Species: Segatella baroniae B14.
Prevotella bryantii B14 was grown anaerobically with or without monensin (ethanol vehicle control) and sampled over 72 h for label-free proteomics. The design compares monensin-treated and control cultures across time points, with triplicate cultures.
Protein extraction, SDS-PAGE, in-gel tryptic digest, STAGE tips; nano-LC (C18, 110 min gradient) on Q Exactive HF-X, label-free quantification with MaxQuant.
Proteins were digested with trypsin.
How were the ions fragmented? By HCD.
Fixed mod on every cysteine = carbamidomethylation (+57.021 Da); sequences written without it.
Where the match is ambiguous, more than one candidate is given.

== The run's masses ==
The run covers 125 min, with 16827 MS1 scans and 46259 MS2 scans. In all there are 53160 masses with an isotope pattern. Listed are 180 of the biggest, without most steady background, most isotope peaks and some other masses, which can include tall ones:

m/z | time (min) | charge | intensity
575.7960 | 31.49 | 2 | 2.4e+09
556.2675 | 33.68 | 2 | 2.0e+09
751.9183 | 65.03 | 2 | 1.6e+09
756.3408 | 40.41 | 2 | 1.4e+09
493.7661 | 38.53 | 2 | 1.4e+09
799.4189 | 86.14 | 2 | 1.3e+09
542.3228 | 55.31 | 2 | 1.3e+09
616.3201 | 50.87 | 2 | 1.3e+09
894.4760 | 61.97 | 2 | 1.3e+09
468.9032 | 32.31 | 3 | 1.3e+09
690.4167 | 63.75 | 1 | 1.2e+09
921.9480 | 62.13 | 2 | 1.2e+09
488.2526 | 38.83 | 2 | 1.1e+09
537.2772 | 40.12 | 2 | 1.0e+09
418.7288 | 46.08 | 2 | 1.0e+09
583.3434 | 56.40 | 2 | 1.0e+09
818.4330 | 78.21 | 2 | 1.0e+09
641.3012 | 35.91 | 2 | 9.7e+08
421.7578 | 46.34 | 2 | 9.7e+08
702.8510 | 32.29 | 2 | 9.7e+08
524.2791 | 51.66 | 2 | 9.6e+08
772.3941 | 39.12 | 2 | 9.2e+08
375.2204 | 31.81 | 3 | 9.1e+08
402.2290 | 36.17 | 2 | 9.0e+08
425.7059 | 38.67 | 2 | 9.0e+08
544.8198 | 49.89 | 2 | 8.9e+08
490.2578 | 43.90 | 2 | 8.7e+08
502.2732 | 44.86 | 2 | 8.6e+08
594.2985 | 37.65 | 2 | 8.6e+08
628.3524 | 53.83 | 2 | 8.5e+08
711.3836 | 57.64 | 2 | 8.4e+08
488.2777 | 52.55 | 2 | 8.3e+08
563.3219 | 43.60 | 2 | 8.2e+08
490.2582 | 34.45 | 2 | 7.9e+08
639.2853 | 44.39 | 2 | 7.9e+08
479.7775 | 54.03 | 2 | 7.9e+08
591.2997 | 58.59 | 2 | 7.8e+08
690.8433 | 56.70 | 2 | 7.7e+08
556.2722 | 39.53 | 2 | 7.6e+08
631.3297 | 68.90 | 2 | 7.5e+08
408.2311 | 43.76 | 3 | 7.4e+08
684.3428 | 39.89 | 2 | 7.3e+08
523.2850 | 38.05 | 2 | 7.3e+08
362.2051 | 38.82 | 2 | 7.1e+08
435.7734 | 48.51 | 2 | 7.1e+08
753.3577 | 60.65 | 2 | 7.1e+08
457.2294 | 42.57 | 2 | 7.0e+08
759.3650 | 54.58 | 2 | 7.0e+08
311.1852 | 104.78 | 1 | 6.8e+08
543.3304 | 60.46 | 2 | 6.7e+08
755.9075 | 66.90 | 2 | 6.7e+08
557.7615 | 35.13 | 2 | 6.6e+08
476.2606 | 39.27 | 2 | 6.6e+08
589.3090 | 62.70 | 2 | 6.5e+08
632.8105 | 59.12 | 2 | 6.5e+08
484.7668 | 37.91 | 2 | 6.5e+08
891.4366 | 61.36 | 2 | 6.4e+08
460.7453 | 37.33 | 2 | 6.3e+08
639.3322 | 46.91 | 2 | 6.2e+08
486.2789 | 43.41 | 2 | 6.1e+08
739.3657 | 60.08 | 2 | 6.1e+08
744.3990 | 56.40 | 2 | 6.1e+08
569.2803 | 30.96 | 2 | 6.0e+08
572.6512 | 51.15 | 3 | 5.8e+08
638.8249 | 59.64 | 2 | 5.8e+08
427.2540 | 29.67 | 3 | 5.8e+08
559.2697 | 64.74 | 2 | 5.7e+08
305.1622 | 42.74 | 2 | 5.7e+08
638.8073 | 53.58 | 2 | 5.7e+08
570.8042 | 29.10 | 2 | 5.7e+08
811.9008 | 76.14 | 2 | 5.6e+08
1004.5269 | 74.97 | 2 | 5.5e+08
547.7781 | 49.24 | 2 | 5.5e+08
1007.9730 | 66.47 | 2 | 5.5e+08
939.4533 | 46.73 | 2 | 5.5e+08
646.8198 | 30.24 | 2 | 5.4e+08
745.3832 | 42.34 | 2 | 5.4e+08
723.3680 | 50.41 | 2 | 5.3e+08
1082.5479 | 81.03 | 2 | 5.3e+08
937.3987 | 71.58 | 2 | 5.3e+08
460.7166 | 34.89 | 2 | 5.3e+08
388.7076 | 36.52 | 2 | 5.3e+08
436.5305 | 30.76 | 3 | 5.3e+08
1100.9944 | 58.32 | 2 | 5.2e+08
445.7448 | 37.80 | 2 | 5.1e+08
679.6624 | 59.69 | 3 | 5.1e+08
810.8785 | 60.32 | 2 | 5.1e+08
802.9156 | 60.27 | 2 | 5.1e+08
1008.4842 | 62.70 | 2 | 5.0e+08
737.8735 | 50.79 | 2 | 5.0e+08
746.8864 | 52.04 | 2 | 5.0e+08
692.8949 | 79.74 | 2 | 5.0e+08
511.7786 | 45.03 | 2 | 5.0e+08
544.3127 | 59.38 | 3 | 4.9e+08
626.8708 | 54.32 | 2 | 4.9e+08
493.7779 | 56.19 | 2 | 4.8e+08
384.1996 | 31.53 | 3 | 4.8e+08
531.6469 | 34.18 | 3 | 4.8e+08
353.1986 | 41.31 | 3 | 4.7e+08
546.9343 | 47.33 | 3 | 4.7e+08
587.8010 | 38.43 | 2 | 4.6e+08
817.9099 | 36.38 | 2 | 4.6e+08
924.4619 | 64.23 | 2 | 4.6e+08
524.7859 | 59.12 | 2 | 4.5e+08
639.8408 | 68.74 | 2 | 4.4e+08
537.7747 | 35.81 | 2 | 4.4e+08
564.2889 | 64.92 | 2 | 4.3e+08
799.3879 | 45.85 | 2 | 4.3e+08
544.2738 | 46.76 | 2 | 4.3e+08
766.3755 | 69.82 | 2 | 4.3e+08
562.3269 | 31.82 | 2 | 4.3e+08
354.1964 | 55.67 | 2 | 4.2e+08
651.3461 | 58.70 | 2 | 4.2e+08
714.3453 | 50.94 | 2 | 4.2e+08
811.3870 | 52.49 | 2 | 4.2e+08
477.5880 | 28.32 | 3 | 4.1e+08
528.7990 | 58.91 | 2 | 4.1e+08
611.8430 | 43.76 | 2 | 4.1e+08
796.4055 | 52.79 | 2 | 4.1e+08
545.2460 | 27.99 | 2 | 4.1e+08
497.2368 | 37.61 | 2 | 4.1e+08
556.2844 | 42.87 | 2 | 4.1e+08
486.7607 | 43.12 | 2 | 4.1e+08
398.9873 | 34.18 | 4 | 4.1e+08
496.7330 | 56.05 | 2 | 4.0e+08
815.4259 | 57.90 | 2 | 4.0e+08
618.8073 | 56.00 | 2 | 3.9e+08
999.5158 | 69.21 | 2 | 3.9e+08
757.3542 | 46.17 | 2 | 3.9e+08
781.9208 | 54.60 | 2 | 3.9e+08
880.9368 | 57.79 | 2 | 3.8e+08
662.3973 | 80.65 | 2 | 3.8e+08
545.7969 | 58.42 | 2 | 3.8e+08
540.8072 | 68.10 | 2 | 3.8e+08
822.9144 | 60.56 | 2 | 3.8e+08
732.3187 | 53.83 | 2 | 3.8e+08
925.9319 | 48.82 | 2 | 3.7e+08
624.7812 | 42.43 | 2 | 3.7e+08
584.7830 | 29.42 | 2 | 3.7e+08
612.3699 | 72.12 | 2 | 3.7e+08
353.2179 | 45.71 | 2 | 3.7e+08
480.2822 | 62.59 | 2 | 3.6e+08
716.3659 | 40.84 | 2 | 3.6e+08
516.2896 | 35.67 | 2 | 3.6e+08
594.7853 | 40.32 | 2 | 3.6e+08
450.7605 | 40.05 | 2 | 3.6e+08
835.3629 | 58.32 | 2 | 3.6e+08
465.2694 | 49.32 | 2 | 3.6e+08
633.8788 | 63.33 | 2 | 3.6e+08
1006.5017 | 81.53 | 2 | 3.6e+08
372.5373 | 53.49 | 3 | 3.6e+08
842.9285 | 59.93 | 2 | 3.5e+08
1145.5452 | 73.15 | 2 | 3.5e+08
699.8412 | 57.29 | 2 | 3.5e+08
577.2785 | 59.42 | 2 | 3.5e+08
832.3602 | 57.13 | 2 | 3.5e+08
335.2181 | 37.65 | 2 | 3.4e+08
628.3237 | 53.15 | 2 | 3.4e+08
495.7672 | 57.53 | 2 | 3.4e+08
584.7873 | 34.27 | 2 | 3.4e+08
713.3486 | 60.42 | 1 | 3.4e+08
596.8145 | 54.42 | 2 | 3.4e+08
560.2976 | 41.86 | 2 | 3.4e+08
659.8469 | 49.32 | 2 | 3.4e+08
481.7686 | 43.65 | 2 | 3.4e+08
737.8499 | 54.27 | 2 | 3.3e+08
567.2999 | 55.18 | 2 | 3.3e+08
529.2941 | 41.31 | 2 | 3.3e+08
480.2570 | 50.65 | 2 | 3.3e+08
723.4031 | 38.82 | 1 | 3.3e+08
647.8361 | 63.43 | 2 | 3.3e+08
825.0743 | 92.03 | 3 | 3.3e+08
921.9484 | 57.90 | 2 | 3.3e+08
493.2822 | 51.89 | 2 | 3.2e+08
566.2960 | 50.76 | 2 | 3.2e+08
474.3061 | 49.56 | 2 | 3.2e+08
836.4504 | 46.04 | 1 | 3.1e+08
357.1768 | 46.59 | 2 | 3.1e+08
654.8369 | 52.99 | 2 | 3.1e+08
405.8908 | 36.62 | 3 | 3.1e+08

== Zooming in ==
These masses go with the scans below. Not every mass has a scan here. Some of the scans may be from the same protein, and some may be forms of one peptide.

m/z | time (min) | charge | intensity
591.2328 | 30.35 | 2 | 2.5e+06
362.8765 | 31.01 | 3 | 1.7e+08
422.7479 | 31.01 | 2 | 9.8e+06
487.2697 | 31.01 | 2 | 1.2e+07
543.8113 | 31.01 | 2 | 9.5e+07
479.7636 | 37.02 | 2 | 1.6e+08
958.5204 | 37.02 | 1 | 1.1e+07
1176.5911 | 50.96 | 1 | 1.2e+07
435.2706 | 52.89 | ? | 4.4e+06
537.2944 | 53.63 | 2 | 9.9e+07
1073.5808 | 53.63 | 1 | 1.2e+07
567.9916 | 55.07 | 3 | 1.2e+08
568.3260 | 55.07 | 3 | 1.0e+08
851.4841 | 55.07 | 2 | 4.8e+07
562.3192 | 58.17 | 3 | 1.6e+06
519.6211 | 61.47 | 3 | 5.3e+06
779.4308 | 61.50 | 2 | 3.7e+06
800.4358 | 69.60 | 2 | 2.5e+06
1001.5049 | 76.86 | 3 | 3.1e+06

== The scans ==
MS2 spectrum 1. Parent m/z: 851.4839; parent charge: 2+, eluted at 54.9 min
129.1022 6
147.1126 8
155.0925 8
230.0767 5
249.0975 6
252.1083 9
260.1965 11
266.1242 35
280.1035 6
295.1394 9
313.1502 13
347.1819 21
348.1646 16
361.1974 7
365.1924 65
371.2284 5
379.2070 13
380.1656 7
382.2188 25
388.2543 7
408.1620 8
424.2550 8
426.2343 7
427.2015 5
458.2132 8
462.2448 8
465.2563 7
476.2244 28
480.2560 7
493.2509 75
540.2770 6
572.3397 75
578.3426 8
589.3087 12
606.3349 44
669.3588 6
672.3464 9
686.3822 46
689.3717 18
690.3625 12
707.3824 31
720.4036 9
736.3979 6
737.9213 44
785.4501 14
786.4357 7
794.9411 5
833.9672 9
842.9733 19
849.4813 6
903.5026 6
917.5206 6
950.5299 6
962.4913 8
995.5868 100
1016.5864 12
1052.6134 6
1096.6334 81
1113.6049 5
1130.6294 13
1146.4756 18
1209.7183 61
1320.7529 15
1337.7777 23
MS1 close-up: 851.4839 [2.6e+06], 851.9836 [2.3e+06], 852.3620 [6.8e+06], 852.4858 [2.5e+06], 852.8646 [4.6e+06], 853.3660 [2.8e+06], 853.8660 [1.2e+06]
Peak labels: 129.1022 y1-H2O; 147.1126 y1; 252.1083 int. NH; 260.1965 y2; 266.1242 int. HQ; 295.1394 int. PSQ-H2O; 313.1502 int. PSQ; 347.1819 b3-H2O; 348.1646 b3-NH3; 365.1924 b3; 371.2284 y3-NH3; 379.2070 int. HQI; 380.1656 int. NHQ; 388.2543 y3; 424.2550 int. PLVN; 426.2343 int. PSQI; 465.2563 a4; 476.2244 b4-NH3; 480.2560 int. HQIT; 493.2509 b4; 572.3397 y5; 578.3426 a5; 589.3087 b5-NH3; 606.3349 b5; 669.3588 y6-NH3; 686.3822 y6; 689.3717 b6-H2O; 690.3625 b6-NH3; 707.3824 b6; 737.9213 y13^2; 785.4501 y7; 794.9411 y14^2; 842.9733 p-NH3^2; 917.5206 b8; 995.5868 y9; 1016.5864 b9; 1096.6334 y10; 1113.6049 b10-NH3; 1130.6294 b10; 1209.7183 y11; 1320.7529 y12-NH3; 1337.7777 y12
Peptide matches:
* LNHQITPLVNPSQIK - secure, 99%

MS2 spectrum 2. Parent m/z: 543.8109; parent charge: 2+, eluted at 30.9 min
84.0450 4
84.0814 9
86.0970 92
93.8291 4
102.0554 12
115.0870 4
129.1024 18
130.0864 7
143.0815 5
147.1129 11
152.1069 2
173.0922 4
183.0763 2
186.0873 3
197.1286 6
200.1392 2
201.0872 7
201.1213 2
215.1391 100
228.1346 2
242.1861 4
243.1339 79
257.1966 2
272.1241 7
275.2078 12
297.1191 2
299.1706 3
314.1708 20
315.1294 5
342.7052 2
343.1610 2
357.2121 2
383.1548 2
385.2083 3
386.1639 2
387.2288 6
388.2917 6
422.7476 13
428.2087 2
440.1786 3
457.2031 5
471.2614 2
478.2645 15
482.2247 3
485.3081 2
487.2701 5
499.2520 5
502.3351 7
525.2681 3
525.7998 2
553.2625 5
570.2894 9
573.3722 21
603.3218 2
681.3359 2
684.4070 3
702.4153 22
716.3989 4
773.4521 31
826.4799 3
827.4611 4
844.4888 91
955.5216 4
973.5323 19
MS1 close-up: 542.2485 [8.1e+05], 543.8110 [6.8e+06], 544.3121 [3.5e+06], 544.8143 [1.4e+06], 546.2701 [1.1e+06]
Peak labels: 84.0450 immonium E-H2O; 84.0814 immonium K-NH3; 86.0970 immonium L/I; 102.0554 immonium E; 115.0870 int. AA-CO; 129.1024 y1-H2O; 130.0864 y1-NH3; 143.0815 int. AA; 147.1129 y1; 173.0922 int. EA-CO; 183.0763 int. EA-H2O; 186.0873 int. AN; 200.1392 int. NL-CO; 201.0872 int. EA; 215.1391 a2; 228.1346 int. NL; 242.1861 int. LK; 243.1339 b2; 257.1966 y2-H2O; 272.1241 int. EAA; 275.2078 y2; 297.1191 int. EAN-H2O; 299.1706 int. ANL; 314.1708 b3; 315.1294 int. EAN; 342.7052 y6-H2O^2; 343.1610 int. AAEA; 357.2121 a4; 385.2083 b4; 386.1639 int. AEAN; 387.2288 y7^2; 388.2917 y3; 422.7476 y8^2; 478.2645 y9-H2O^2; 485.3081 y4-NH3; 487.2701 y9^2; 502.3351 y4; 573.3722 y5; 684.4070 y6-H2O; 702.4153 y6; 773.4521 y7; 826.4799 y8-H2O; 827.4611 y8-NH3; 844.4888 y8; 955.5216 y9-H2O; 973.5323 y9
Peptide matches:
* LEAAEANLKK - secure, 99%

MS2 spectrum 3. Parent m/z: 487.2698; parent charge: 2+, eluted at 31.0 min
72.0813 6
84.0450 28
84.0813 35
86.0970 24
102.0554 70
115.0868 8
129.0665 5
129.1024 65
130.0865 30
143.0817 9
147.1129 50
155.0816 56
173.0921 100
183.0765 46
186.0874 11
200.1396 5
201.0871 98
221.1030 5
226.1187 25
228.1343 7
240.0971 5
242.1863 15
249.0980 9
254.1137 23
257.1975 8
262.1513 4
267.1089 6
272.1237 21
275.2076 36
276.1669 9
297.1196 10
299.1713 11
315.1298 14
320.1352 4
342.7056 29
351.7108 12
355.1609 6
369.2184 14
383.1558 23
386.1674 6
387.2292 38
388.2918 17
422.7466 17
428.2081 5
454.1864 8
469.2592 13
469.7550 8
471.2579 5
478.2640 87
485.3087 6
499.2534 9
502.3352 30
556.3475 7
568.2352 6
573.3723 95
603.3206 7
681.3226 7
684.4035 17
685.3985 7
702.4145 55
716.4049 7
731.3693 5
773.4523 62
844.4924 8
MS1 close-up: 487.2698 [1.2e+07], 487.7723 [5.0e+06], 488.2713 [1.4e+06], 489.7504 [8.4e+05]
Against scan 2, the neutral mass is about 113.08 Da lighter. The two peak together, so the shorter may have broken off the longer in the ion source. The peaks in common include that scan's y3, y4, y5, y6, y7, y7^2, y8 and y8^2. Shifted by that mass: scan 2's b3 to 201.0871 (b2 here), b4 to 272.1237 (b3 here).
Peak labels: 84.0450 immonium E-H2O; 84.0813 immonium K-NH3; 86.0970 immonium L/I; 102.0554 a1; 115.0868 int. AA-CO; 129.1024 y1-H2O; 130.0865 y1-NH3; 143.0817 int. AA; 147.1129 y1; 173.0921 a2; 183.0765 b2-H2O; 186.0874 int. AN; 200.1396 int. NL-CO; 201.0871 b2; 228.1343 int. NL; 242.1863 int. LK; 254.1137 b3-H2O; 257.1975 y2-H2O; 272.1237 b3; 275.2076 y2; 297.1196 int. EAN-H2O; 299.1713 int. ANL; 315.1298 int. EAN; 342.7056 y6-H2O^2; 351.7108 y6^2; 383.1558 b4-H2O; 386.1674 int. AEAN; 387.2292 y7^2; 388.2918 y3; 422.7466 y8^2; 478.2640 p-H2O^2; 485.3087 y4-NH3; 502.3352 y4; 556.3475 y5-NH3; 568.2352 b6-H2O; 573.3723 y5; 681.3226 b7-H2O; 684.4035 y6-H2O; 702.4145 y6; 773.4523 y7; 844.4924 y8
Peptide matches:
* EAAEANLKK - secure, 99%

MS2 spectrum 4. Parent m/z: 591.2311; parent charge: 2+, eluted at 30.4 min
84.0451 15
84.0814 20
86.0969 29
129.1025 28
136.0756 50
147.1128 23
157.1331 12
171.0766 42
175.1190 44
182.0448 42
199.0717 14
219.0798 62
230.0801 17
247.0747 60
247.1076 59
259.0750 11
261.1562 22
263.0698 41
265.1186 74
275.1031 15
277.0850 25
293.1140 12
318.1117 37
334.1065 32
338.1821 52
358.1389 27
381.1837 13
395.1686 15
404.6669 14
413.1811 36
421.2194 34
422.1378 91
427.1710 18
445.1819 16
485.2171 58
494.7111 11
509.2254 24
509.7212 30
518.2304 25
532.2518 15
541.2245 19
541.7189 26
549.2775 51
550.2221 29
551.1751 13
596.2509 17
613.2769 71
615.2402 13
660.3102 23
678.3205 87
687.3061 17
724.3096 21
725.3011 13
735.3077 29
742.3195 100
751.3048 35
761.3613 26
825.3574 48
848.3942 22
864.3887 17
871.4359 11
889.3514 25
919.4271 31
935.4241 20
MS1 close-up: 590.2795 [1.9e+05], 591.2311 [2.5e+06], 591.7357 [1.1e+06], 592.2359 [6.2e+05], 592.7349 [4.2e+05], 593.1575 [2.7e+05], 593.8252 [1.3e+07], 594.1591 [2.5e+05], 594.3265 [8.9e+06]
Peak labels: 84.0451 immonium E-H2O; 136.0756 immonium Y; 175.1190 y1; 265.1186 a2; 275.1031 b2-H2O; 293.1140 b2; 338.1821 y2; 413.1811 y6-CH4SO^2; 421.2194 y3-CH4SO; 422.1378 b3-H2O; 445.1819 y6^2; 485.2171 y3; 549.2775 y4-CH4SO; 551.1751 b4-H2O; 596.2509 y4-NH3; 613.2769 y4; 678.3205 y5-CH4SO; 724.3096 y5-H2O; 742.3195 y5; 825.3574 y6-CH4SO; 889.3514 y6
Peptide matches:
* EYM(ox)EQM(ox)YR - secure, 99%

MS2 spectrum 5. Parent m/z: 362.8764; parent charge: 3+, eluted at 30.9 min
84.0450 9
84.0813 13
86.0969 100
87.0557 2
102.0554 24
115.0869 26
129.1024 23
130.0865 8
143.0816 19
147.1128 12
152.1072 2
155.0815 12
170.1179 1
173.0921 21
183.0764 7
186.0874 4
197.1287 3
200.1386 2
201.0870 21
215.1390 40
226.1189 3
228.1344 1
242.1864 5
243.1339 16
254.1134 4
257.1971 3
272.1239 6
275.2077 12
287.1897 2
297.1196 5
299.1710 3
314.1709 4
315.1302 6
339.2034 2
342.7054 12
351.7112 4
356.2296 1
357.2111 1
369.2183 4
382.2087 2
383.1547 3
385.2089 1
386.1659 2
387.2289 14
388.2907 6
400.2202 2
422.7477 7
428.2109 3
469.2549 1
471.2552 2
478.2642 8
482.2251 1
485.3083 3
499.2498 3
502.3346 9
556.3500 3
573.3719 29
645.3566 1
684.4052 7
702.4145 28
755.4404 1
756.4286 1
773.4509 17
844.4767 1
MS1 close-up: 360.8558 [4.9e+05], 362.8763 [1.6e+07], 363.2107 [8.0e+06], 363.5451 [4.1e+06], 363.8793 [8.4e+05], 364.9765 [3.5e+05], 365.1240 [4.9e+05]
Same neutral mass as scan 2, at another charge and at about the same time. Recurring here: scan 2's y2, y3, y4, y5, y6, y7, y7^2 and y8^2.
Peak labels: 84.0450 immonium E-H2O; 84.0813 immonium K-NH3; 86.0969 immonium L/I; 87.0557 immonium N; 102.0554 immonium E; 115.0869 int. AA-CO; 129.1024 y1-H2O; 130.0865 y1-NH3; 143.0816 int. AA; 147.1128 y1; 173.0921 int. EA-CO; 183.0764 int. EA-H2O; 186.0874 int. AN; 200.1386 int. NL-CO; 201.0870 int. EA; 215.1390 a2; 228.1344 int. NL; 242.1864 int. LK; 243.1339 b2; 254.1134 int. EAA-H2O; 257.1971 y2-H2O; 272.1239 int. EAA; 275.2077 y2; 287.1897 y5^2; 297.1196 int. EAN-H2O; 299.1710 int. ANL; 314.1709 b3; 315.1302 int. EAN; 342.7054 y6-H2O^2; 351.7112 y6^2; 356.2296 int. NLK; 357.2111 a4; 385.2089 b4; 386.1659 int. AEAN; 387.2289 y7^2; 388.2907 y3; 422.7477 y8^2; 428.2109 int. EANL; 478.2642 y9-H2O^2; 485.3083 y4-NH3; 502.3346 y4; 556.3500 y5-NH3; 573.3719 y5; 684.4052 y6-H2O; 702.4145 y6; 755.4404 y7-H2O; 756.4286 y7-NH3; 773.4509 y7
Peptide matches:
* LEAAEANLKK - secure, 99%

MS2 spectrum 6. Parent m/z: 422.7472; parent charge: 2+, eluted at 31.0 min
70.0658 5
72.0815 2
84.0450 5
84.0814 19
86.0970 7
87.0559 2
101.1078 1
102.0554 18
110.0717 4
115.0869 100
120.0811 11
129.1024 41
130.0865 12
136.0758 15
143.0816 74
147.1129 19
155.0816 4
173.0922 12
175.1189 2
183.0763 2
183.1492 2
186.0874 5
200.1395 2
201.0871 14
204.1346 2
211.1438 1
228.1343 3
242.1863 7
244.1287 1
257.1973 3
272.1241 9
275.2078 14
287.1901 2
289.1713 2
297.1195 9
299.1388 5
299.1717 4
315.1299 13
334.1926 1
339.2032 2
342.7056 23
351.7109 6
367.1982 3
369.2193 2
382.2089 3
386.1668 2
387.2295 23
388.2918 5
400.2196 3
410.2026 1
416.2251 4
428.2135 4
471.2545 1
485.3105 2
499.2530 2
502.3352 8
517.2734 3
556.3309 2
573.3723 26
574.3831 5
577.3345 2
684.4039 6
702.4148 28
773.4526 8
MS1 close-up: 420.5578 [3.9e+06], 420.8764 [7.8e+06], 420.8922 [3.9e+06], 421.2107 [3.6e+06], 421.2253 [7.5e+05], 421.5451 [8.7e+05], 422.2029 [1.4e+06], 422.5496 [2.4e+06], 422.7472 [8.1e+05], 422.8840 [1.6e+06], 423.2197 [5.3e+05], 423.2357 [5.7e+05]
Relative to scan 3, this peptide measures about 129.05 Da lighter. The two peak together, so the shorter may have broken off the longer in the ion source. The peaks in common include that scan's y2, y3, y4, y5, y6, y6^2, y7 and y7^2. Moved by the same mass: scan 3's b3 to 143.0816 (b2 here).
Peak labels: 84.0450 immonium E-H2O; 84.0814 immonium K-NH3; 86.0970 immonium L/I; 87.0559 immonium N; 101.1078 immonium K; 102.0554 immonium E; 115.0869 a2; 129.1024 y1-H2O; 130.0865 y1-NH3; 143.0816 b2; 147.1129 y1; 173.0922 int. AE-CO; 183.0763 int. AE-H2O; 186.0874 int. AN; 200.1395 int. NL-CO; 201.0871 int. AE; 228.1343 int. NL; 242.1863 int. LK; 244.1287 a3; 257.1973 y2-H2O; 272.1241 b3; 275.2078 y2; 287.1901 y5^2; 297.1195 int. EAN-H2O; 299.1717 int. ANL; 315.1299 int. EAN; 342.7056 y6-H2O^2; 351.7109 y6^2; 386.1668 int. AEAN; 387.2295 y7^2; 388.2918 y3; 428.2135 int. EANL; 485.3105 y4-NH3; 502.3352 y4; 573.3723 y5; 684.4039 y6-H2O; 702.4148 y6; 773.4526 y7
Peptide matches:
* AAEANLKK - secure, 99%

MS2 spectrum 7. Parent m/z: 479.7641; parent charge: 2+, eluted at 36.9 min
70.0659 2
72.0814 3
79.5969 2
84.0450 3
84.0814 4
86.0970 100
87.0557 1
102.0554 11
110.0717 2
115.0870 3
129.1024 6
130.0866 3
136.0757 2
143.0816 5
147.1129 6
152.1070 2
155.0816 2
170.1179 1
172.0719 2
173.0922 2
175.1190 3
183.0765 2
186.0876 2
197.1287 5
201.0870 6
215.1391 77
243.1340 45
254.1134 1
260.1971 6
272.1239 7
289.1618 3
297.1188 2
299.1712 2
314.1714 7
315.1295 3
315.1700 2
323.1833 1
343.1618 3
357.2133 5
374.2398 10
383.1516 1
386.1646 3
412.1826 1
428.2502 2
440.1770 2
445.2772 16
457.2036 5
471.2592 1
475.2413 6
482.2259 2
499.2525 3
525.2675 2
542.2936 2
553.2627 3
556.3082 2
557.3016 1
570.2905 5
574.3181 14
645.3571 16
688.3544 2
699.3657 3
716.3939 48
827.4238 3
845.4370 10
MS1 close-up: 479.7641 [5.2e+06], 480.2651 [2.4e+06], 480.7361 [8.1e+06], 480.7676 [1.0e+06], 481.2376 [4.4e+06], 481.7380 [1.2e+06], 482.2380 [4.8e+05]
Compared with scan 2, this peptide measures about 128.09 Da lighter. Recurring here: scan 2's b2, b3 and y1. Shifted by that mass: scan 2's y3 to 260.1971 (y2 here), y4 to 374.2398 (y3 here), y5 to 445.2772 (y4 here), y6 to 574.3181 (y5 here), y7 to 645.3571 (y6 here).
Peak labels: 84.0450 immonium E-H2O; 84.0814 immonium K-NH3; 86.0970 immonium L/I; 87.0557 immonium N; 102.0554 immonium E; 115.0870 int. AA-CO; 129.1024 y1-H2O; 130.0866 y1-NH3; 143.0816 int. AA; 147.1129 y1; 173.0922 int. EA-CO; 183.0765 int. EA-H2O; 186.0876 int. AN; 201.0870 int. EA; 215.1391 a2; 243.1340 b2; 254.1134 int. EAA-H2O; 260.1971 y2; 272.1239 int. EAA; 297.1188 int. EAN-H2O; 299.1712 int. ANL; 314.1714 b3; 315.1295 int. EAN; 323.1833 y6^2; 343.1618 int. AAEA; 357.2133 y3-NH3; 374.2398 y3; 386.1646 int. AEAN; 428.2502 y4-NH3; 445.2772 y4; 556.3082 y5-H2O; 574.3181 y5; 645.3571 y6; 699.3657 y7-NH3; 716.3939 y7; 827.4238 y8-H2O; 845.4370 y8
Peptide matches:
* LEAAEANLK - secure, 99%

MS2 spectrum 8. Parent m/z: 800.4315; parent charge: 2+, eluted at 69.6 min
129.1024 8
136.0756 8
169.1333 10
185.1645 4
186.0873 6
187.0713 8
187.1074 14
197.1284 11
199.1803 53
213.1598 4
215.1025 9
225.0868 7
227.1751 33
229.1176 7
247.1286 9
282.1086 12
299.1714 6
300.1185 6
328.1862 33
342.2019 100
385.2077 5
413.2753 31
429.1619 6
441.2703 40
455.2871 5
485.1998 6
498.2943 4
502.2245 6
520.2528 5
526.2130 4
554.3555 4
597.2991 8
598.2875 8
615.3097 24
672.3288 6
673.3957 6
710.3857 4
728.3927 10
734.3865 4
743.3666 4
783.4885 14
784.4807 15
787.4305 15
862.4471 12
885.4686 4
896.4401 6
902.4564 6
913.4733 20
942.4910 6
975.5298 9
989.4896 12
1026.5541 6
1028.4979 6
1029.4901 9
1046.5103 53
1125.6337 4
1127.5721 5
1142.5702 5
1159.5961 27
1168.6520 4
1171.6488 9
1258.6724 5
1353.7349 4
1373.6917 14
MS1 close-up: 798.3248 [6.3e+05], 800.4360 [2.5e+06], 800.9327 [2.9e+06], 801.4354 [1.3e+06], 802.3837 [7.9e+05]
Peak labels: 185.1645 int. VL-CO; 186.0873 int. GQ; 187.1074 int. DV-CO; 199.1803 a2; 213.1598 int. VL; 215.1025 int. DV; 227.1751 b2; 229.1176 y2-H2O; 247.1286 y2; 299.1714 int. LGQ; 328.1862 int. IDV; 342.2019 b3; 385.2077 int. DVLG; 413.2753 a4; 441.2703 b4; 554.3555 b5; 787.4305 y7; 902.4564 y8; 989.4896 y9; 1028.4979 y10-H2O; 1029.4901 y10-NH3; 1046.5103 y10; 1142.5702 y11-NH3; 1159.5961 y11; 1168.6520 b11; 1258.6724 y12; 1353.7349 b13; 1373.6917 y13
Peptide matches:
* IIDVLGSDNKLGQLD - secure, 99%

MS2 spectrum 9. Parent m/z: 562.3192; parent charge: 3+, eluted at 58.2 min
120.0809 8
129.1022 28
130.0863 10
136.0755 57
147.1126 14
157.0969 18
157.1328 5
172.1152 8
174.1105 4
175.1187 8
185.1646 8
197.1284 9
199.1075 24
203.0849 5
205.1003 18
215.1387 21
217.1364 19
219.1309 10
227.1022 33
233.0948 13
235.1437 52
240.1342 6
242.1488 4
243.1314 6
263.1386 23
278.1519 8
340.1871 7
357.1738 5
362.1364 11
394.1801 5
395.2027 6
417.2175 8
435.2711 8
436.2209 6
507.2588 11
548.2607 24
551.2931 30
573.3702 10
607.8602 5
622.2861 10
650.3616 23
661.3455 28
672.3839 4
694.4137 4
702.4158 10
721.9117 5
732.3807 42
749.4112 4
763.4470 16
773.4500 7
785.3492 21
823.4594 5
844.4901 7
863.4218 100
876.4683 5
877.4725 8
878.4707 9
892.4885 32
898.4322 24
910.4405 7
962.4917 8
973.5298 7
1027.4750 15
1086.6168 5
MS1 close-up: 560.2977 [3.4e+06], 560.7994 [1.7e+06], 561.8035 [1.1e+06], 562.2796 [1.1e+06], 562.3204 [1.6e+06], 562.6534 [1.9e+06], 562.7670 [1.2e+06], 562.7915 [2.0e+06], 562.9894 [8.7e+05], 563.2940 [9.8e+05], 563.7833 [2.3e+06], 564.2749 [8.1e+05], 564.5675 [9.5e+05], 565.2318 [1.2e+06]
Against scan 5, this peptide measures about 598.33 Da heavier. Shared peaks include scan 5's y1, y5, y6 and y7. Moved by the same mass, divided by the ion's charge: scan 5's y8^2 to 721.9117 (y13^2 here).
Peak labels: 129.1022 y1-H2O; 130.0863 y1-NH3; 147.1126 y1; 215.1387 a2; 243.1314 b2; 573.3702 y5; 607.8602 y11^2; 672.3839 y12^2; 694.4137 b6-H2O; 702.4158 y6; 721.9117 y13^2; 773.4500 y7; 823.4594 b7-H2O; 844.4901 y8; 973.5298 y9; 1086.6168 y10
Peptide matches:
* ELVEKLEAAEANLKK - probable, 90%
Further peaks fit a co-eluting peptide: TMELVGVGYR, 2+, precursor 562.79. Ions: 175.1187 y1; 233.0948 b2; 362.1364 b3; 395.2027 y3; 551.2931 y5; 650.3616 y6; 763.4470 y7; 892.4885 y8

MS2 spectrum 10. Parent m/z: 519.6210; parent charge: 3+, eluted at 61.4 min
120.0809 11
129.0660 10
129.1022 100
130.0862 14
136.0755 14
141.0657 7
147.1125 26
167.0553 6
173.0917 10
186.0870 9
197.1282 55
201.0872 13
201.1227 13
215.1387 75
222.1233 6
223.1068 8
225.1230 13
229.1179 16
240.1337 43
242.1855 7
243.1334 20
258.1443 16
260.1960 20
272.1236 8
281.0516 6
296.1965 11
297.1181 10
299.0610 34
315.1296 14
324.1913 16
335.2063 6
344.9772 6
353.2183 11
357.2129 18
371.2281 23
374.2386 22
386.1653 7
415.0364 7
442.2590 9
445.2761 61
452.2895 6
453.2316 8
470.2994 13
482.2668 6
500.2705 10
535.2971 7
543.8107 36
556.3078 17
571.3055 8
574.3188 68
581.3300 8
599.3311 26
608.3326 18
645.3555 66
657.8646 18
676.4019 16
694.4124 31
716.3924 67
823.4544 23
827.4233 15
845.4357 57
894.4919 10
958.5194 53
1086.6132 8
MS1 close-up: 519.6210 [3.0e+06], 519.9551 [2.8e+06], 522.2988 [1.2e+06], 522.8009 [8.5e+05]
Relative to scan 9, the neutral mass is about 128.09 Da lighter. Recurring here: that scan's b2 and y1. Shifted by that mass: scan 9's y5 to 445.2761 (y4 here), y6 to 574.3188 (y5 here), y7 to 645.3555 (y6 here), y8 to 716.3924 (y7 here), y9 to 845.4357 (y8 here).
Peak labels: 129.1022 y1-H2O; 130.0862 y1-NH3; 147.1125 y1; 173.0917 int. EA-CO; 186.0870 int. AN; 201.0872 int. EA; 201.1227 int. VE-CO; 215.1387 a2; 225.1230 b2-H2O; 229.1179 int. VE; 240.1337 int. EK-H2O; 242.1855 y2-H2O; 243.1334 b2; 258.1443 int. EK; 260.1960 y2; 272.1236 int. EAA; 297.1181 int. EAN-H2O; 315.1296 int. EAN; 324.1913 b3-H2O; 353.2183 int. EKL-H2O; 357.2129 y3-NH3; 371.2281 int. EKL; 374.2386 y3; 386.1653 int. AEAN; 445.2761 y4; 453.2316 b4-H2O; 470.2994 int. LVEK; 500.2705 int. EKLE; 535.2971 y10-NH3^2; 543.8107 y10^2; 556.3078 y5-H2O; 574.3188 y5; 581.3300 b5-H2O; 608.3326 y11^2; 645.3555 y6; 657.8646 y12^2; 694.4124 b6-H2O; 716.3924 y7; 823.4544 b7-H2O; 827.4233 y8-H2O; 845.4357 y8; 894.4919 b8-H2O; 958.5194 y9; 1086.6132 y10
Peptide matches:
* ELVEKLEAAEANLK - secure, 99%

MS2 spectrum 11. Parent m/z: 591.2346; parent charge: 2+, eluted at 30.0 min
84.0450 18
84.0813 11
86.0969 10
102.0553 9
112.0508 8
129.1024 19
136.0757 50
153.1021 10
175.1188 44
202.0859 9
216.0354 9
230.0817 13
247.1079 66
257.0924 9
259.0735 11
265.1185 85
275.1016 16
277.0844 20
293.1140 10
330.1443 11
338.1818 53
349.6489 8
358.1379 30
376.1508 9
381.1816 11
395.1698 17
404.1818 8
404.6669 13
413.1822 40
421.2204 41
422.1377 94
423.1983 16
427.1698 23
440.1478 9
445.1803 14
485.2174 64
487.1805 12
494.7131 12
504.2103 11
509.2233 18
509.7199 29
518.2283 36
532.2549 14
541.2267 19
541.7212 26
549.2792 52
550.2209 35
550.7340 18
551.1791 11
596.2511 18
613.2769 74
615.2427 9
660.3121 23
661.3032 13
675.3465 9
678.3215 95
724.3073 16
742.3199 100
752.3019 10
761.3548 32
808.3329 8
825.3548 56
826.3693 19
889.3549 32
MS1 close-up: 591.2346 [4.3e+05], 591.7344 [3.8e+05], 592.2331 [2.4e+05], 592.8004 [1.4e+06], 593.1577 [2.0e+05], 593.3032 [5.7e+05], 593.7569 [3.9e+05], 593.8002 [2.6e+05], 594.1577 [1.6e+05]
The same precursor as scan 4 and at about the same time. The peaks in common include scan 4's b2, y1, y2, y3, y4, y5, y6 and y6^2.
Peak labels: 84.0450 immonium E-H2O; 102.0553 a1; 136.0757 immonium Y; 175.1188 y1; 259.0735 int. M(ox)E-H2O; 265.1185 a2; 275.1016 b2-H2O; 277.0844 int. M(ox)E; 293.1140 b2; 338.1818 y2; 376.1508 b3-CH4SO; 413.1822 y6-CH4SO^2; 421.2204 y3-CH4SO; 422.1377 b3-H2O; 440.1478 b3; 445.1803 y6^2; 485.2174 y3; 549.2792 y4-CH4SO; 551.1791 b4-H2O; 596.2511 y4-NH3; 613.2769 y4; 678.3215 y5-CH4SO; 724.3073 y5-H2O; 742.3199 y5; 825.3548 y6-CH4SO; 889.3549 y6
Peptide matches:
* EYM(ox)EQM(ox)YR - secure, 99%

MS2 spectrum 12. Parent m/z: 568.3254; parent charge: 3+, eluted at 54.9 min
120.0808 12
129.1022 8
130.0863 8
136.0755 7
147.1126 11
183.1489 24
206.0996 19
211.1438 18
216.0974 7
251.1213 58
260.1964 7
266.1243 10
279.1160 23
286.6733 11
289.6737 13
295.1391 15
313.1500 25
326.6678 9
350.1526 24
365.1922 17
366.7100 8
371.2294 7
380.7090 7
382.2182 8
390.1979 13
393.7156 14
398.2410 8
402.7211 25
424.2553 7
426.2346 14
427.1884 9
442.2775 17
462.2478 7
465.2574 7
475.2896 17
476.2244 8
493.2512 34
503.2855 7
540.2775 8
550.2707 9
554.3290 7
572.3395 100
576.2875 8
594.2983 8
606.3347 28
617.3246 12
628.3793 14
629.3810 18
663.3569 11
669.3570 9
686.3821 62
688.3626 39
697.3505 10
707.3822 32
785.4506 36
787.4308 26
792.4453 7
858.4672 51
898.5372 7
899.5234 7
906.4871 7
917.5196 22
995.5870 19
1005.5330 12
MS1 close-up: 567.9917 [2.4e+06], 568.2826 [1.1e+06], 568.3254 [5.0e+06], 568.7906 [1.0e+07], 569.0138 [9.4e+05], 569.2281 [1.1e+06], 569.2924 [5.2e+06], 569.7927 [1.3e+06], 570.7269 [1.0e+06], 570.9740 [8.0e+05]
Peak labels: 129.1022 y1-H2O; 130.0863 y1-NH3; 147.1126 y1; 183.1489 int. PL-CO; 211.1438 int. PL; 216.0974 int. SQ; 260.1964 y2; 266.1243 int. HQ; 286.6733 y5^2; 295.1391 int. PSQ-H2O; 313.1500 int. PSQ; 365.1922 b3; 371.2294 y3-NH3; 393.7156 b7-H2O^2; 402.7211 b7^2; 424.2553 int. PLVN; 426.2346 int. PSQI; 465.2574 a4; 475.2896 y4; 476.2244 b4-NH3; 493.2512 b4; 554.3290 y5-H2O; 572.3395 y5; 606.3347 b5; 669.3570 y6-NH3; 686.3821 y6; 707.3822 b6; 785.4506 y7; 898.5372 y8; 917.5196 b8; 995.5870 y9
Peptide matches:
* LNHQITPLVNPSQIK isolated at M+1 - secure, 99%

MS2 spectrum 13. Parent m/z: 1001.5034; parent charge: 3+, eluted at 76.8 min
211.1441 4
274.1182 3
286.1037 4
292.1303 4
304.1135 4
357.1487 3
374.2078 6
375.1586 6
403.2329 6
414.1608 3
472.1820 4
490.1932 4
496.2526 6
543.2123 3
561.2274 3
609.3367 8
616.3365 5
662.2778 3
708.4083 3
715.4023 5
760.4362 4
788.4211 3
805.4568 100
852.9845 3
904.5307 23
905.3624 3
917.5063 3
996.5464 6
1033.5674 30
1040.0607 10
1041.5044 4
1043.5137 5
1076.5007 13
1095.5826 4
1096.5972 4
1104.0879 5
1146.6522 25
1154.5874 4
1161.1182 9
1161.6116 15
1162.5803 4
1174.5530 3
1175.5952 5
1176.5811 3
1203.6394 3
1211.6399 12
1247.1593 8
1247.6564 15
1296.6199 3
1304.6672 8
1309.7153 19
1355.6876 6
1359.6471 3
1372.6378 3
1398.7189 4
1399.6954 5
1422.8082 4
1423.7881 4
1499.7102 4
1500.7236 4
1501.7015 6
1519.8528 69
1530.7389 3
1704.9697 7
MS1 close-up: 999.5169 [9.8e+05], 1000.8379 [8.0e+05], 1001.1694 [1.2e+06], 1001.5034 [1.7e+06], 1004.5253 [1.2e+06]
Peak labels: none
Peptide matches: no peptide assigned

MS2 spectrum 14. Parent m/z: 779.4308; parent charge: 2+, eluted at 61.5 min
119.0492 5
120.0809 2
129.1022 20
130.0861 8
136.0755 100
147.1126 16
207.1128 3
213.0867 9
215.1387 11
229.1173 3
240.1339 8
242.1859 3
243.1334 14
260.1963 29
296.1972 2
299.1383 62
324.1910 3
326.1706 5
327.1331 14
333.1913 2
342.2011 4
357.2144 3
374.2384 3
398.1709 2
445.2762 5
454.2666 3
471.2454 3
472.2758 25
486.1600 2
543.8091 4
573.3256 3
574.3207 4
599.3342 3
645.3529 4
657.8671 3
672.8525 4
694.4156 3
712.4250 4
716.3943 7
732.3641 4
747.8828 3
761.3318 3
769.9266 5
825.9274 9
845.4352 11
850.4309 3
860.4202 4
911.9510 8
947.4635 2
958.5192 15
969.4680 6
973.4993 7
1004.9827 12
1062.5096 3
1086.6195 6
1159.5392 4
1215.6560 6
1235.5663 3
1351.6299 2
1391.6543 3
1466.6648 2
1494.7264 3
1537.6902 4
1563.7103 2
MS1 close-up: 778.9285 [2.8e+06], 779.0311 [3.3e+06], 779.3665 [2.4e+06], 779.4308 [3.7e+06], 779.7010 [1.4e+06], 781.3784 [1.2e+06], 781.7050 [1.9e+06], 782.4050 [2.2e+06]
Peak labels: 129.1022 y1-H2O; 130.0861 y1-NH3; 147.1126 y1; 215.1387 a2; 242.1859 y2-H2O; 243.1334 b2; 260.1963 y2; 324.1910 b3-H2O; 342.2011 b3; 357.2144 y3-NH3; 374.2384 y3; 445.2762 y4; 471.2454 b4; 543.8091 y10^2; 574.3207 y5; 599.3342 b5; 645.3529 y6; 657.8671 y12^2; 694.4156 b6-H2O; 712.4250 b6; 716.3943 y7; 769.9266 p-H2O^2; 845.4352 y8; 958.5192 y9; 1086.6195 y10; 1215.6560 y11
Peptide matches:
* ELVEKLEAAEANLK isolated at M+1 - secure, 99%

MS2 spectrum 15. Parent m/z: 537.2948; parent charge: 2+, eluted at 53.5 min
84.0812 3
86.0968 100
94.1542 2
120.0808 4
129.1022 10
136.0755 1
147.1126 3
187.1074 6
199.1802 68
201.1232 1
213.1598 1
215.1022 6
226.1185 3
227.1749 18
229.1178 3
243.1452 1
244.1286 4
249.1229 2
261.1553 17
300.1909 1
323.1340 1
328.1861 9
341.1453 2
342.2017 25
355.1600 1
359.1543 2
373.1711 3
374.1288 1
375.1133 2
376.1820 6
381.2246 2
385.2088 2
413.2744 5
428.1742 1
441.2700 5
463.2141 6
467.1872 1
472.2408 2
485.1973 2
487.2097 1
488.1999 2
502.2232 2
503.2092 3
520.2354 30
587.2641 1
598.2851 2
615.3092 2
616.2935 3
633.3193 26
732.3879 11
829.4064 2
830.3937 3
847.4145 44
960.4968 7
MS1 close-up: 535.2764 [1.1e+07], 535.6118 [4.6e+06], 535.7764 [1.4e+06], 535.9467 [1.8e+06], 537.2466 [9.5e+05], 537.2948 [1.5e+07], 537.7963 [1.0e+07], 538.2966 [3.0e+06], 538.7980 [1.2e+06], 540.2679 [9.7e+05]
Compared with scan 8, the neutral mass is about 526.27 Da lighter. Shared peaks include that scan's b2, b3 and b4. Shifted by that mass: that scan's y7 to 261.1553 (y2 here), y8 to 376.1820 (y3 here), y9 to 463.2141 (y4 here), y10 to 520.2354 (y5 here), y11 to 633.3193 (y6 here).
Peak labels: 84.0812 immonium K-NH3; 86.0968 immonium L/I; 129.1022 y1-H2O; 147.1126 y1; 187.1074 int. DV-CO; 199.1802 a2; 201.1232 int. ID-CO; 213.1598 int. VL; 215.1022 int. DV; 227.1749 b2; 229.1178 int. ID; 243.1452 y2-H2O; 244.1286 y2-NH3; 261.1553 y2; 328.1861 int. IDV; 342.2017 b3; 359.1543 y3-NH3; 373.1711 int. LGSD; 374.1288 int. GSDN; 376.1820 y3; 385.2088 int. DVLG; 413.2744 a4; 441.2700 b4; 463.2141 y4; 472.2408 y9-NH3^2; 502.2232 y5-H2O; 503.2092 y5-NH3; 520.2354 y5; 615.3092 y6-H2O; 616.2935 y6-NH3; 633.3193 y6; 732.3879 y7; 829.4064 y8-H2O; 830.3937 y8-NH3; 847.4145 y8; 960.4968 y9
Peptide matches:
* IIDVLGSDNK - secure, 99%

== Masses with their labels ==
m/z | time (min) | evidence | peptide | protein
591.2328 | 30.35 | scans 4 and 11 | EYM(ox)EQM(ox)YR | fba
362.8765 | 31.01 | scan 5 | LEAAEANLKK | rpmC
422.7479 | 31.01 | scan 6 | AAEANLKK | rpmC
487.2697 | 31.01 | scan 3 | EAAEANLKK | rpmC
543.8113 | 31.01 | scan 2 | LEAAEANLKK | rpmC
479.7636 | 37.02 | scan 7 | LEAAEANLK | rpmC
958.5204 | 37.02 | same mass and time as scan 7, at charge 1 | LEAAEANLK | rpmC
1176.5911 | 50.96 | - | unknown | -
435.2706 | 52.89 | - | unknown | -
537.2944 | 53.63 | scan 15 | IIDVLGSDNK | fba
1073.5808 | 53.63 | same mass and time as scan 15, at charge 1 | IIDVLGSDNK | fba
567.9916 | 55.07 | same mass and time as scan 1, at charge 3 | LNHQITPLVNPSQIK | rpmC
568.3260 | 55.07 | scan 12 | LNHQITPLVNPSQIK isolated at M+1 | rpmC
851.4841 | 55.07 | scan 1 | LNHQITPLVNPSQIK | rpmC
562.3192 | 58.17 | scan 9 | ELVEKLEAAEANLKK | rpmC
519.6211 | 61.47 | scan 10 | ELVEKLEAAEANLK | rpmC
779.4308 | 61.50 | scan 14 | ELVEKLEAAEANLK isolated at M+1 | rpmC
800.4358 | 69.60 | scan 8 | IIDVLGSDNKLGQLD | fba
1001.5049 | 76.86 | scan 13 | unknown | -

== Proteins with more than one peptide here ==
- Scans 1, 2, 3, 5, 6, 7, 9, 10, 12 and 14: 7 peptides of Large ribosomal subunit protein uL29 (rpmC, D8E053, Segatella baroniae). These scans cover residues 13-27 and 30-44 of its 64 residues.
- Scans 4, 8, 11 and 15: 3 peptides of Fructose-1,6-bisphosphate aldolase, class II (fba, D8E032, Segatella baroniae). These scans cover residues 313-320 and 323-337 of its 337 residues.